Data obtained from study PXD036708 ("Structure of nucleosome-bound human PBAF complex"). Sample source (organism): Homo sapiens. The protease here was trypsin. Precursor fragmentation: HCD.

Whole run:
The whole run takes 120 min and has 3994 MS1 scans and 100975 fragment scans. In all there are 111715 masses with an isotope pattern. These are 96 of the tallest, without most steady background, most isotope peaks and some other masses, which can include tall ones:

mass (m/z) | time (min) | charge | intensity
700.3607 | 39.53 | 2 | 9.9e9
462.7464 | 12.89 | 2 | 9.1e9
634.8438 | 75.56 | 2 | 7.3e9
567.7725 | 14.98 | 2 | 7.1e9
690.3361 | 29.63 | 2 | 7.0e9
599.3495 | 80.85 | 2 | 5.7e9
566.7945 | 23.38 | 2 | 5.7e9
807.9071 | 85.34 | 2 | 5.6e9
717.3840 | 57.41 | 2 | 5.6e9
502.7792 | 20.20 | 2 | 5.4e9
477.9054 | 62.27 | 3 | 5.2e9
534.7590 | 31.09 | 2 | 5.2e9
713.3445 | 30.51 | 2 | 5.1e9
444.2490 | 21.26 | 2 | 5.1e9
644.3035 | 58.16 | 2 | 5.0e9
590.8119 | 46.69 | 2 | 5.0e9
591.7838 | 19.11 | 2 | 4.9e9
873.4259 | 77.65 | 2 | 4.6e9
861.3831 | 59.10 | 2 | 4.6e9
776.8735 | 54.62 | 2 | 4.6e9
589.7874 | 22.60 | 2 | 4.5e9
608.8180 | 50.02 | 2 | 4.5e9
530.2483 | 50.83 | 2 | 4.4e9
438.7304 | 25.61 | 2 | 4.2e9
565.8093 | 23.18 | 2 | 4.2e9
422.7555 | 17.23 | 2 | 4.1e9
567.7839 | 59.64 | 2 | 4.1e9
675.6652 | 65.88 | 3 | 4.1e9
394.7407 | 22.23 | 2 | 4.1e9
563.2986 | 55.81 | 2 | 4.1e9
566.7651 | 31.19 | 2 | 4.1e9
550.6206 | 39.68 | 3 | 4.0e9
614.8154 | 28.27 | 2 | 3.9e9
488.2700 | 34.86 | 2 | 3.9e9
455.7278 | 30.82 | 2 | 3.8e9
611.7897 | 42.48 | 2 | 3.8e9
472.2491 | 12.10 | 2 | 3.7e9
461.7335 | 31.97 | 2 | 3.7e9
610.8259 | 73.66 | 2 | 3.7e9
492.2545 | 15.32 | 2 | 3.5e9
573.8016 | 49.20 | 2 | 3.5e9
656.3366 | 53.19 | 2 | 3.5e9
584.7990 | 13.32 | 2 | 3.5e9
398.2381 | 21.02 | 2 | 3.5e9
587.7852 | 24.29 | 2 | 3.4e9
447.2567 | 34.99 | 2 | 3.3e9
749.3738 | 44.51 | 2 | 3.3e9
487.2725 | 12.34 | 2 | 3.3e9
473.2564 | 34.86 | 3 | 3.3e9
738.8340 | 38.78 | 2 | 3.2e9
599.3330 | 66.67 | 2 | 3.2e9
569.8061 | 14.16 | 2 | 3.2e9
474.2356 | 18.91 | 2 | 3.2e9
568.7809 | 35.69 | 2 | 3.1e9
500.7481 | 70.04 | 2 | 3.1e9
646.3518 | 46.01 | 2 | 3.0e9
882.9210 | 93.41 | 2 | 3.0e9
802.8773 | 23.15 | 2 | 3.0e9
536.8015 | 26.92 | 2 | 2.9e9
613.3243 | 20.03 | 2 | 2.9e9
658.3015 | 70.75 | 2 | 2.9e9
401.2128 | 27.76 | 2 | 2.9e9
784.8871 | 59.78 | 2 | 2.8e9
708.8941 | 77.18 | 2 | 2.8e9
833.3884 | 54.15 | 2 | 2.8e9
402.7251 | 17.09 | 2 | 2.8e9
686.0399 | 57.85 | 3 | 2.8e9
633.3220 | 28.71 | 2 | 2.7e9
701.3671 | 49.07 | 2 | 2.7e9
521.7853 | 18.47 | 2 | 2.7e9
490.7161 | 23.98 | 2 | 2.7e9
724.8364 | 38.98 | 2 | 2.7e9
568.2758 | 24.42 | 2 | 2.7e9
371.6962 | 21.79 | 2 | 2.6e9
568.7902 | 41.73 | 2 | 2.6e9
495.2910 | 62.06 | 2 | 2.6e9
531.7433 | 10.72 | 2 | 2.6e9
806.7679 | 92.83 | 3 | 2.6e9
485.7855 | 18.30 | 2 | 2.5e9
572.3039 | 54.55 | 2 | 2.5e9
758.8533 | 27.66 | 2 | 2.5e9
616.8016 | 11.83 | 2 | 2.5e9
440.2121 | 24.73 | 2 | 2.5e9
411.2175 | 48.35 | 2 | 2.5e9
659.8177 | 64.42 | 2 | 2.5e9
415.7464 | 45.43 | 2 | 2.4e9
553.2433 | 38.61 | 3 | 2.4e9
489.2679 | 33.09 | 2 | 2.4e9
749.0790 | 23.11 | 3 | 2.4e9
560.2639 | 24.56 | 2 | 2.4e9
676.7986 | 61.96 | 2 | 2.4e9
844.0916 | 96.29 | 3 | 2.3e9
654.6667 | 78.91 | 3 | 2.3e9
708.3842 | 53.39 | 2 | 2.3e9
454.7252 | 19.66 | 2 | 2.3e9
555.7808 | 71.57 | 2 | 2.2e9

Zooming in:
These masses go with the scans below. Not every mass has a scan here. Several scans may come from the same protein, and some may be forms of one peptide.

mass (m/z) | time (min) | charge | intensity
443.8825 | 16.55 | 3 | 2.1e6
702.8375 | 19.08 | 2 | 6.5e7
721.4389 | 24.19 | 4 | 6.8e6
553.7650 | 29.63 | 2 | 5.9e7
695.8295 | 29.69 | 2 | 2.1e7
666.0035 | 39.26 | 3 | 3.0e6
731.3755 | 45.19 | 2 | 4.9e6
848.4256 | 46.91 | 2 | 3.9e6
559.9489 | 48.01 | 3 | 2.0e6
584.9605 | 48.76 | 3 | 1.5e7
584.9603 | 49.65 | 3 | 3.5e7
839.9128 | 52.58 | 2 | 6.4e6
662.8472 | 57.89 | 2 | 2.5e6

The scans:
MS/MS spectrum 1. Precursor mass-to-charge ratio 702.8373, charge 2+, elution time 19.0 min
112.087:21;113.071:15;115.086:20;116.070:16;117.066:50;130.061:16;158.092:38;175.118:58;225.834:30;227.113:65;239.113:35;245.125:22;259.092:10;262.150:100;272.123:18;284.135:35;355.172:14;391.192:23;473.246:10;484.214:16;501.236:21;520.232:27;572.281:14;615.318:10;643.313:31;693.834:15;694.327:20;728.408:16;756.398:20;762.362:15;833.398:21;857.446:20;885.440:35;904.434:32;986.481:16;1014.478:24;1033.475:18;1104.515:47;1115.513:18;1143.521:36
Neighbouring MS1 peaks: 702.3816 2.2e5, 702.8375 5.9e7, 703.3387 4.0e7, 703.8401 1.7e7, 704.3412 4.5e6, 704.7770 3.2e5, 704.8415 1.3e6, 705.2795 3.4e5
Candidates:
1. (cam)-SRAEAALEEESR | 0.75
2. something unlisted | 0.25
Fragment matches:
112.087:21 "immonium R-17";113.071:15 "?";115.086:20 "?";116.070:16 "?";117.066:50 "a1";130.061:16 "?";158.092:38 "y1-17";175.118:58 "y1";225.834:30 "?";227.113:65 "?";239.113:35 "?";245.125:22 "y2-17";259.092:10 "EE internal";262.150:100 "y2";272.123:18 "AEA internal";284.135:35 "b2-17";355.172:14 "b3-17";391.192:23 "y3";473.246:10 "a4";484.214:16 "b4-17";501.236:21 "b4";520.232:27 "y4";572.281:14 "b5";615.318:10 "a6";643.313:31 "b6";693.834:15 "parent-18(2+)";694.327:20 "parent-17(2+)";728.408:16 "a7";756.398:20 "b7";762.362:15 "y6";833.398:21 "y7";857.446:20 "a8";885.440:35 "b8";904.434:32 "y8";986.481:16 "a9";1014.478:24 "b9";1033.475:18 "y9";1104.515:47 "y10";1115.513:18 "?";1143.521:36 "b10"

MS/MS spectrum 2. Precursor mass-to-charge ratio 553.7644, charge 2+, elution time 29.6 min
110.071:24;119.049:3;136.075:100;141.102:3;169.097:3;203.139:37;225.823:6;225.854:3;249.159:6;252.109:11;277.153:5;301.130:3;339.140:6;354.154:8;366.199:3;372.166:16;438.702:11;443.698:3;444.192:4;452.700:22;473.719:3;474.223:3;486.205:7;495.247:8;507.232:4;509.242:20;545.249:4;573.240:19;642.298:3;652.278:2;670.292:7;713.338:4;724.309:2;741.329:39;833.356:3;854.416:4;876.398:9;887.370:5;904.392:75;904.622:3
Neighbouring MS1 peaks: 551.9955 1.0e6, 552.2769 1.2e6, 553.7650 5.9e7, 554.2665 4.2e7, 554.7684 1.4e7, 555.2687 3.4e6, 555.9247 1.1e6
Candidates:
1. AYHNSPAYLA | 0.99
Fragment matches:
110.071:24 "immonium H";119.049:3 "?";136.075:100 "immonium Y";141.102:3 "PA-28 internal";169.097:3 "PA internal";203.139:37 "y2";225.823:6 "?";225.854:3 "?";249.159:6 "YL-28 internal";252.109:11 "HN internal";277.153:5 "YL internal";301.130:3 "YH internal";339.140:6 "HNS internal";354.154:8 "b3-18";366.199:3 "y3";372.166:16 "b3";438.702:11 "?";443.698:3 "b8-18(2+)";444.192:4 "?";452.700:22 "b8(2+)";473.719:3 "?";474.223:3 "?";486.205:7 "b4";495.247:8 "?";507.232:4 "?";509.242:20 "b9(2+)";545.249:4 "parent-17(2+)";573.240:19 "b5";642.298:3 "a6";652.278:2 "b6-18";670.292:7 "b6";713.338:4 "a7";724.309:2 "b7-17";741.329:39 "b7";833.356:3 "?";854.416:4 "y8-18";876.398:9 "a8";887.370:5 "b8-17";904.392:75 "b8";904.622:3 "?"

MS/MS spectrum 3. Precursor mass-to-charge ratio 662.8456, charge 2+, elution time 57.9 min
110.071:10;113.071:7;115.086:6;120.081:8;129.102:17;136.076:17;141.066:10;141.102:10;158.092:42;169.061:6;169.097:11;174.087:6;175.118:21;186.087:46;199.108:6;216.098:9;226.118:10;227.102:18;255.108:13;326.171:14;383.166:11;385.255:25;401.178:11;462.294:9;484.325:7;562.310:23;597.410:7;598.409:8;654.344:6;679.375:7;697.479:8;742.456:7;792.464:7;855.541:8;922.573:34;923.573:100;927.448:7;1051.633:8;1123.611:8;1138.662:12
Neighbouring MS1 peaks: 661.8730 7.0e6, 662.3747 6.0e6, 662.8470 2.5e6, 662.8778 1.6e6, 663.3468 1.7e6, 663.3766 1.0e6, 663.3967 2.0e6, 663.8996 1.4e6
Candidates:
1. NSPAYLAYINAK | 0.70
2. something unlisted | 0.30
Fragment matches:
110.071:10 "?";113.071:7 "?";115.086:6 "?";120.081:8 "?";129.102:17 "y1-18";136.076:17 "immonium Y";141.066:10 "?";141.102:10 "?";158.092:42 "?";169.061:6 "?";169.097:11 "?";174.087:6 "a2";175.118:21 "?";186.087:46 "?";199.108:6 "?";216.098:9 "?";226.118:10 "?";227.102:18 "?";255.108:13 "?";326.171:14 "?";383.166:11 "?";385.255:25 "?";401.178:11 "?";462.294:9 "?";484.325:7 "?";562.310:23 "y10(2+)";597.410:7 "?";598.409:8 "?";654.344:6 "parent-17(2+)";679.375:7 "y6";697.479:8 "?";742.456:7 "?";792.464:7 "y7";855.541:8 "?";922.573:34 "?";923.573:100 "?";927.448:7 "?";1051.633:8 "?";1123.611:8 "y10";1138.662:12 "?"

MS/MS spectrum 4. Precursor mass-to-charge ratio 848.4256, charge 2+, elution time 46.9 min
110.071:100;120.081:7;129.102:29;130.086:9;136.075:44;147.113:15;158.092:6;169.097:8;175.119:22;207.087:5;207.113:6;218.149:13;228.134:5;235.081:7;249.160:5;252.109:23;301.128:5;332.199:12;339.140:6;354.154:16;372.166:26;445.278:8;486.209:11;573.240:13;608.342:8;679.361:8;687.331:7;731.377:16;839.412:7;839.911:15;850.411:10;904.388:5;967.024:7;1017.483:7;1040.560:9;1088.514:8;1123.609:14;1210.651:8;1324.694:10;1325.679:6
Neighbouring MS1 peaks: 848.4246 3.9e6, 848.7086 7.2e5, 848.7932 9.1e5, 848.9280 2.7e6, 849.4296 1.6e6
Compared with scan 2, the neutral mass is about 589.32 Da heavier. Shared peaks include scan 2's b3, b4, b5 and b8.
Candidates:
1. AYHNSPAYLAYINAK | 0.99
Fragment matches:
110.071:100 "immonium H";120.081:7 "?";129.102:29 "y1-18";130.086:9 "y1-17";136.075:44 "immonium Y";147.113:15 "y1";158.092:6 "?";169.097:8 "PA internal";175.119:22 "?";207.087:5 "?";207.113:6 "a2";218.149:13 "y2";228.134:5 "IN internal";235.081:7 "?";249.160:5 "?";252.109:23 "HN internal";301.128:5 "YH internal";332.199:12 "y3";339.140:6 "HNS internal";354.154:16 "b3-18";372.166:26 "b3";445.278:8 "y4";486.209:11 "b4";573.240:13 "b5";608.342:8 "y5";679.361:8 "?";687.331:7 "?";731.377:16 "y13(2+)";839.412:7 "parent-18(2+)";839.911:15 "parent-17(2+)";850.411:10 "?";904.388:5 "b8";967.024:7 "?";1017.483:7 "b9";1040.560:9 "?";1088.514:8 "b10";1123.609:14 "y10";1210.651:8 "y11";1324.694:10 "y12";1325.679:6 "?"

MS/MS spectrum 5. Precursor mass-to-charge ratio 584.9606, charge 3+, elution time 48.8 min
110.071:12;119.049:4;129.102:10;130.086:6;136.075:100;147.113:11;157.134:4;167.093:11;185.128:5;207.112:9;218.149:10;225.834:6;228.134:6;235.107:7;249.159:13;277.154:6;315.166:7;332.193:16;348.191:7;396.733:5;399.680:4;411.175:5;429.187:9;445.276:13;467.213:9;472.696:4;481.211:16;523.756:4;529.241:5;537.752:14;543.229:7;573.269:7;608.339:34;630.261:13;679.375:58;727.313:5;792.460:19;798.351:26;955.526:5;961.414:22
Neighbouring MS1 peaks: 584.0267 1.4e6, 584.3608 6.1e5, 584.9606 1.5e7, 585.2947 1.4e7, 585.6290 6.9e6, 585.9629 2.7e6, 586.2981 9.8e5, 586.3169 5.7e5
Against scan 4, this peptide measures about 57.02 Da heavier. Shared peaks include scan 4's y1, y2, y3, y4 and y5. Shifted by that mass: scan 4's b3 to 429.187, b4 to 543.229, b5 to 630.261, b8 to 961.414.
Candidates:
1. AYH(cam)NSPAYLAYINAK | 0.80
2. (cam)-AYHNSPAYLAYINAK | 0.10
Positional isomers that this scan does not fully resolve.
Fragment matches (first sequence):
110.071:12 "immonium H";119.049:4 "?";129.102:10 "y1-18";130.086:6 "y1-17";136.075:100 "immonium Y";147.113:11 "y1";157.134:4 "LA-28 internal";167.093:11 "?";185.128:5 "LA internal";207.112:9 "a2";218.149:10 "y2";225.834:6 "?";228.134:6 "IN internal";235.107:7 "b2";249.159:13 "YL-28 internal";277.154:6 "YL internal";315.166:7 "y3-17";332.193:16 "y3";348.191:7 "AYL internal";396.733:5 "y7(2+)";399.680:4 "b7(2+)";411.175:5 "b3-18";429.187:9 "b3";445.276:13 "y4";467.213:9 "?";472.696:4 "b8-17(2+)";481.211:16 "b8(2+)";523.756:4 "?";529.241:5 "b9-17(2+)";537.752:14 "b9(2+)";543.229:7 "b4";573.269:7 "b10(2+)";608.339:34 "y5";630.261:13 "b5";679.375:58 "y6";727.313:5 "b6";792.460:19 "y7";798.351:26 "b7";955.526:5 "y8";961.414:22 "b8"

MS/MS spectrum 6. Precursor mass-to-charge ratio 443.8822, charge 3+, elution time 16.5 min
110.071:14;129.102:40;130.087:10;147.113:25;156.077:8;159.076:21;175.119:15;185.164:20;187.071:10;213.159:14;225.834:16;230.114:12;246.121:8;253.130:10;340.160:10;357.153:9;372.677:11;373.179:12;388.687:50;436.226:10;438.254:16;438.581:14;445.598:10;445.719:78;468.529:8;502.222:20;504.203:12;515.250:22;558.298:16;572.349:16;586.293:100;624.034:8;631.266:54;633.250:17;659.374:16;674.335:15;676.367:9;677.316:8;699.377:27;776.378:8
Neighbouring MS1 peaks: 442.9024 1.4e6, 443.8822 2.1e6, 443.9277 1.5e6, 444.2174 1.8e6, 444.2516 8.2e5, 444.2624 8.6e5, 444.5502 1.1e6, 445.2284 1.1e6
Candidates:
1. SRAEAALEEES(-h2o)R | 0.50
2. SRAEAALEEE(-h2o)SR | 0.30
3. SRAEAALEE(-h2o)ESR | 0.10
Positional isomers that this scan does not fully resolve.
Fragment matches (first sequence):
110.071:14 "?";129.102:40 "?";130.087:10 "?";147.113:25 "?";156.077:8 "?";159.076:21 "?";175.119:15 "y1";185.164:20 "?";187.071:10 "?";213.159:14 "?";225.834:16 "?";230.114:12 "?";246.121:8 "?";253.130:10 "?";340.160:10 "?";357.153:9 "?";372.677:11 "y6(2+)";373.179:12 "y3";388.687:50 "?";436.226:10 "?";438.254:16 "?";438.581:14 "?";445.598:10 "?";445.719:78 "?";468.529:8 "?";502.222:20 "y4";504.203:12 "?";515.250:22 "b5";558.298:16 "a6";572.349:16 "?";586.293:100 "b6";624.034:8 "?";631.266:54 "y5";633.250:17 "?";659.374:16 "?";674.335:15 "?";676.367:9 "?";677.316:8 "?";699.377:27 "b7";776.378:8 "?"

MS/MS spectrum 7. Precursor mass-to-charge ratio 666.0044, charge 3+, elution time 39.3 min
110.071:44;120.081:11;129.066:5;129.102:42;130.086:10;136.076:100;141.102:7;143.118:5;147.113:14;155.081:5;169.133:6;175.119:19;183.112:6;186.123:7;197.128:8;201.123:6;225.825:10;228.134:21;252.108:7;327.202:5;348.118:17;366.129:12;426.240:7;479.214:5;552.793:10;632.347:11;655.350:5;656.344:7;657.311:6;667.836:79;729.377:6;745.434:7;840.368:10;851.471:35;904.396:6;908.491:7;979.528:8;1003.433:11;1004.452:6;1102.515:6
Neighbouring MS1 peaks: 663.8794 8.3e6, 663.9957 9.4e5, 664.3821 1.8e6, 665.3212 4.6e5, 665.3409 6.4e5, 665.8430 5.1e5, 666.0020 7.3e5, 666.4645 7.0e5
Candidates:
1. AYHNSPAYLAYINAK(cam)SR | 0.35
2. something unlisted | 0.65
Fragment matches:
110.071:44 "immonium H";120.081:11 "?";129.066:5 "?";129.102:42 "?";130.086:10 "?";136.076:100 "immonium Y";141.102:7 "?";143.118:5 "?";147.113:14 "?";155.081:5 "?";169.133:6 "?";175.119:19 "y1";183.112:6 "?";186.123:7 "?";197.128:8 "?";201.123:6 "?";225.825:10 "?";228.134:21 "?";252.108:7 "?";327.202:5 "?";348.118:17 "?";366.129:12 "?";426.240:7 "?";479.214:5 "?";552.793:10 "?";632.347:11 "y5";655.350:5 "y11-17(2+)";656.344:7 "?";657.311:6 "?";667.836:79 "?";729.377:6 "?";745.434:7 "y6";840.368:10 "?";851.471:35 "?";904.396:6 "b8";908.491:7 "y7";979.528:8 "y8";1003.433:11 "?";1004.452:6 "?";1102.515:6 "?"

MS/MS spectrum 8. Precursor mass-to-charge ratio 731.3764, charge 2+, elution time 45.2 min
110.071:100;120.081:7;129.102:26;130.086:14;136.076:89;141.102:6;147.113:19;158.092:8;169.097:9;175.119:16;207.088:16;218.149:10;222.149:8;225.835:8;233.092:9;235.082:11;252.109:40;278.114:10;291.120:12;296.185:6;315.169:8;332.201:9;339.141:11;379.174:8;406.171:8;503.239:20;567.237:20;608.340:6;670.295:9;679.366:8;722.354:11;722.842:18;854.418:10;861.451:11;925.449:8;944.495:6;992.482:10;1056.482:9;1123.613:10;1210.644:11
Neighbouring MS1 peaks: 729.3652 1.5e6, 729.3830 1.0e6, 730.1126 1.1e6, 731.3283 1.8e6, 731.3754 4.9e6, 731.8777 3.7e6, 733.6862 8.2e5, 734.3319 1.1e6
Relative to scan 4, the neutral mass is about 234.10 Da lighter. The peaks in common include that scan's y1, y2, y5, y10 and y11. Moved by the same mass: that scan's b4 to 252.109 (b2 here), b5 to 339.141 (b3 here), b8 to 670.295 (b6 here), b10 to 854.418 (b8 here).
Candidates:
1. HNSPAYLAYINAK | 0.99
Fragment matches:
110.071:100 "immonium H";120.081:7 "?";129.102:26 "y1-18";130.086:14 "y1-17";136.076:89 "immonium Y";141.102:6 "PA-28 internal";147.113:19 "y1";158.092:8 "?";169.097:9 "PA internal";175.119:16 "?";207.088:16 "?";218.149:10 "y2";222.149:8 "?";225.835:8 "?";233.092:9 "?";235.082:11 "b2-17";252.109:40 "b2";278.114:10 "?";291.120:12 "?";296.185:6 "?";315.169:8 "y3-17";332.201:9 "?";339.141:11 "b3";379.174:8 "?";406.171:8 "?";503.239:20 "?";567.237:20 "?";608.340:6 "y5";670.295:9 "b6";679.366:8 "?";722.354:11 "?";722.842:18 "?";854.418:10 "b8";861.451:11 "?";925.449:8 "?";944.495:6 "?";992.482:10 "?";1056.482:9 "?";1123.613:10 "y10";1210.644:11 "y11"

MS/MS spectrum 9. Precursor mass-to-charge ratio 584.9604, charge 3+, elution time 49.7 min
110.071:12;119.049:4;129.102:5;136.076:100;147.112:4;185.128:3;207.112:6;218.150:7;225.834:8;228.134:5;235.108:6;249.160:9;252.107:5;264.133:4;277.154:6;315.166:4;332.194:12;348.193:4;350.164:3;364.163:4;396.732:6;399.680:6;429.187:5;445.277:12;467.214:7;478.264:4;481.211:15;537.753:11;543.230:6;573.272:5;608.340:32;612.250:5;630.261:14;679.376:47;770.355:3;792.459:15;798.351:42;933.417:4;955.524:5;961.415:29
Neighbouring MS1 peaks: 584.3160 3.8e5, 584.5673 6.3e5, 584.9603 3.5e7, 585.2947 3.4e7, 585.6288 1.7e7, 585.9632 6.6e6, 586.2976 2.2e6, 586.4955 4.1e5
Compared with scan 4, this peptide measures about 57.02 Da heavier. Shared peaks include scan 4's y1, y2, y3, y4 and y5. Shifted by that mass: that scan's b3 to 429.187, b4 to 543.230, b5 to 630.261, b8 to 961.415.
Candidates:
1. AYH(cam)NSPAYLAYINAK | 0.65
2. (cam)-AYHNSPAYLAYINAK | 0.05
3. something unlisted | 0.30
Positional isomers that this scan does not fully resolve.
Fragment matches (first sequence):
110.071:12 "immonium H";119.049:4 "?";129.102:5 "y1-18";136.076:100 "immonium Y";147.112:4 "y1";185.128:3 "LA internal";207.112:6 "a2";218.150:7 "y2";225.834:8 "?";228.134:5 "IN internal";235.108:6 "b2";249.160:9 "YL-28 internal";252.107:5 "?";264.133:4 "?";277.154:6 "YL internal";315.166:4 "y3-17";332.194:12 "y3";348.193:4 "AYL internal";350.164:3 "?";364.163:4 "b6(2+)";396.732:6 "y7(2+)";399.680:6 "b7(2+)";429.187:5 "b3";445.277:12 "y4";467.214:7 "?";478.264:4 "y8(2+)";481.211:15 "b8(2+)";537.753:11 "b9(2+)";543.230:6 "b4";573.272:5 "b10(2+)";608.340:32 "y5";612.250:5 "b5-18";630.261:14 "b5";679.376:47 "y6";770.355:3 "a7";792.459:15 "y7";798.351:42 "b7";933.417:4 "a8";955.524:5 "y8";961.415:29 "b8"

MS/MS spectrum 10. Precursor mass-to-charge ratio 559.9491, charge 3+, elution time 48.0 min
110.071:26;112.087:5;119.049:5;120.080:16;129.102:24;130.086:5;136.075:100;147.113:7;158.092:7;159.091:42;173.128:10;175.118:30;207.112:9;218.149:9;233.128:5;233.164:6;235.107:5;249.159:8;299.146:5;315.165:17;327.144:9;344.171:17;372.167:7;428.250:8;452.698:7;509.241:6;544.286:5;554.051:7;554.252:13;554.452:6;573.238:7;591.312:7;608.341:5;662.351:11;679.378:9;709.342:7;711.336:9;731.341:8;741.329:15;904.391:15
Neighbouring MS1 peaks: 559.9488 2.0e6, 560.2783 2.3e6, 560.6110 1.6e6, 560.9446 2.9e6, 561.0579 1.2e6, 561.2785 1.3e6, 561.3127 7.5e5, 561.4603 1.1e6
Candidates: no confident match

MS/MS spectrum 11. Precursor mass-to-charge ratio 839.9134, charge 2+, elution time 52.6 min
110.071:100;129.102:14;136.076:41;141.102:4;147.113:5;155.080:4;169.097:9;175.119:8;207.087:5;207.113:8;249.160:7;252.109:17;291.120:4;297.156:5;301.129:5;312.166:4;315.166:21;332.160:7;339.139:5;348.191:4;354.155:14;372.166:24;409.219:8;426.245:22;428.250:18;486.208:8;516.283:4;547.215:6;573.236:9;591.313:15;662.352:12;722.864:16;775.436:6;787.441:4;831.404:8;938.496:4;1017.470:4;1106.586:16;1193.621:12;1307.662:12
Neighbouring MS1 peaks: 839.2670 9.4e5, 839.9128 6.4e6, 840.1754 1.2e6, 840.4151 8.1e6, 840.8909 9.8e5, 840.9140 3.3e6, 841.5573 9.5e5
Relative to scan 4, the neutral mass is about 17.02 Da lighter. Shared peaks include that scan's b3, b4, b5, b9 and y1. Moved by the same mass: scan 4's y3 to 315.166, y4 to 428.250, y5 to 591.313, y10 to 1106.586, y11 to 1193.621.
Candidates:
1. AYHNSPAYLAYIN(-nh3)AK | 0.75
2. something unlisted | 0.25
Fragment matches:
110.071:100 "immonium H";129.102:14 "y1-18";136.076:41 "immonium Y";141.102:4 "PA-28 internal";147.113:5 "y1";155.080:4 "?";169.097:9 "PA internal";175.119:8 "?";207.087:5 "?";207.113:8 "a2";249.160:7 "?";252.109:17 "HN internal";291.120:4 "?";297.156:5 "y3-18";301.129:5 "YH internal";312.166:4 "?";315.166:21 "y3";332.160:7 "PAY internal";339.139:5 "HNS internal";348.191:4 "AYL internal";354.155:14 "b3-18";372.166:24 "b3";409.219:8 "?";426.245:22 "?";428.250:18 "y4";486.208:8 "b4";516.283:4 "PAYLA internal";547.215:6 "?";573.236:9 "b5";591.313:15 "y5";662.352:12 "y6";722.864:16 "y13(2+)";775.436:6 "y7";787.441:4 "?";831.404:8 "parent-17(2+)";938.496:4 "y8";1017.470:4 "b9";1106.586:16 "y10";1193.621:12 "y11";1307.662:12 "y12"

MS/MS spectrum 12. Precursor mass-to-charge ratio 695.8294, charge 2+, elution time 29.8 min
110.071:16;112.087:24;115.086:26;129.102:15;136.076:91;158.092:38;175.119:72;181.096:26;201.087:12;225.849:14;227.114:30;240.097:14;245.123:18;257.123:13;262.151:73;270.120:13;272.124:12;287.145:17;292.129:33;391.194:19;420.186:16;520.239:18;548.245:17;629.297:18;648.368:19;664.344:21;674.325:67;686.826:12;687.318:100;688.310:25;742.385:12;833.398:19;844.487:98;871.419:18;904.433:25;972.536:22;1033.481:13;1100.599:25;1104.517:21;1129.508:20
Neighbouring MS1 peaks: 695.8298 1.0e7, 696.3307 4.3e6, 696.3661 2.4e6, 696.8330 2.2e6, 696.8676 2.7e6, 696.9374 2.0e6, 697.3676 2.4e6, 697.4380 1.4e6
Candidates:
1. (carb)-SRAEAALEEESR | 0.85
2. something unlisted | 0.15
Fragment matches:
110.071:16 "?";112.087:24 "immonium R-17";115.086:26 "?";129.102:15 "?";136.076:91 "?";158.092:38 "y1-17";175.119:72 "y1";181.096:26 "?";201.087:12 "AE internal";225.849:14 "?";227.114:30 "?";240.097:14 "?";245.123:18 "y2-17";257.123:13 "?";262.151:73 "y2";270.120:13 "b2-17";272.124:12 "AEA internal";287.145:17 "b2";292.129:33 "?";391.194:19 "y3";420.186:16 "?";520.239:18 "y4";548.245:17 "?";629.297:18 "b6";648.368:19 "?";664.344:21 "?";674.325:67 "?";686.826:12 "parent-18(2+)";687.318:100 "parent-17(2+)";688.310:25 "?";742.385:12 "b7";833.398:19 "y7";844.487:98 "?";871.419:18 "b8";904.433:25 "y8";972.536:22 "?";1033.481:13 "y9";1100.599:25 "?";1104.517:21 "y10";1129.508:20 "b10"

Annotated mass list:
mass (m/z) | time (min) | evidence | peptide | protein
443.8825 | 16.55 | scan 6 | SRAEAALEEES(-h2o)R (site uncertain) | SMARCE1
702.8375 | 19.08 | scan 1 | (cam)-SRAEAALEEESR (uncertain) | SMARCE1, if the peptide is right
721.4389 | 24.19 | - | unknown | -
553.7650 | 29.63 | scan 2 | AYHNSPAYLA | SMARCE1
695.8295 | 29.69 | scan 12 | (carb)-SRAEAALEEESR | SMARCE1
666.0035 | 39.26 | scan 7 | AYHNSPAYLAYINAK(cam)SR (only a guess) | SMARCE1, if the peptide is right
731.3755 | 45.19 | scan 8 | HNSPAYLAYINAK | SMARCE1
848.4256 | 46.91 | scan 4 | AYHNSPAYLAYINAK | SMARCE1
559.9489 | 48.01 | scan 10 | unknown | -
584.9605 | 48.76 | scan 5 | AYH(cam)NSPAYLAYINAK (site uncertain) | SMARCE1
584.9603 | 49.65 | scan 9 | AYH(cam)NSPAYLAYINAK (uncertain) | SMARCE1, if the peptide is right
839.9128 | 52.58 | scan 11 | AYHNSPAYLAYIN(-nh3)AK (uncertain) | SMARCE1, if the peptide is right
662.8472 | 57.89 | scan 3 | NSPAYLAYINAK (uncertain) | SMARCE1, if the peptide is right

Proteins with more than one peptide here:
- Scans 2, 4, 5, 6, 8 and 12: 4 peptides of SWI/SNF-related matrix-associated actin-dependent regulator of chromatin subfamily E member 1 (SMARCE1, Q969G3). These scans cover residues 132-158 of its 411 residues. Scans 1, 3, 7, 9 and 11 may belong here too.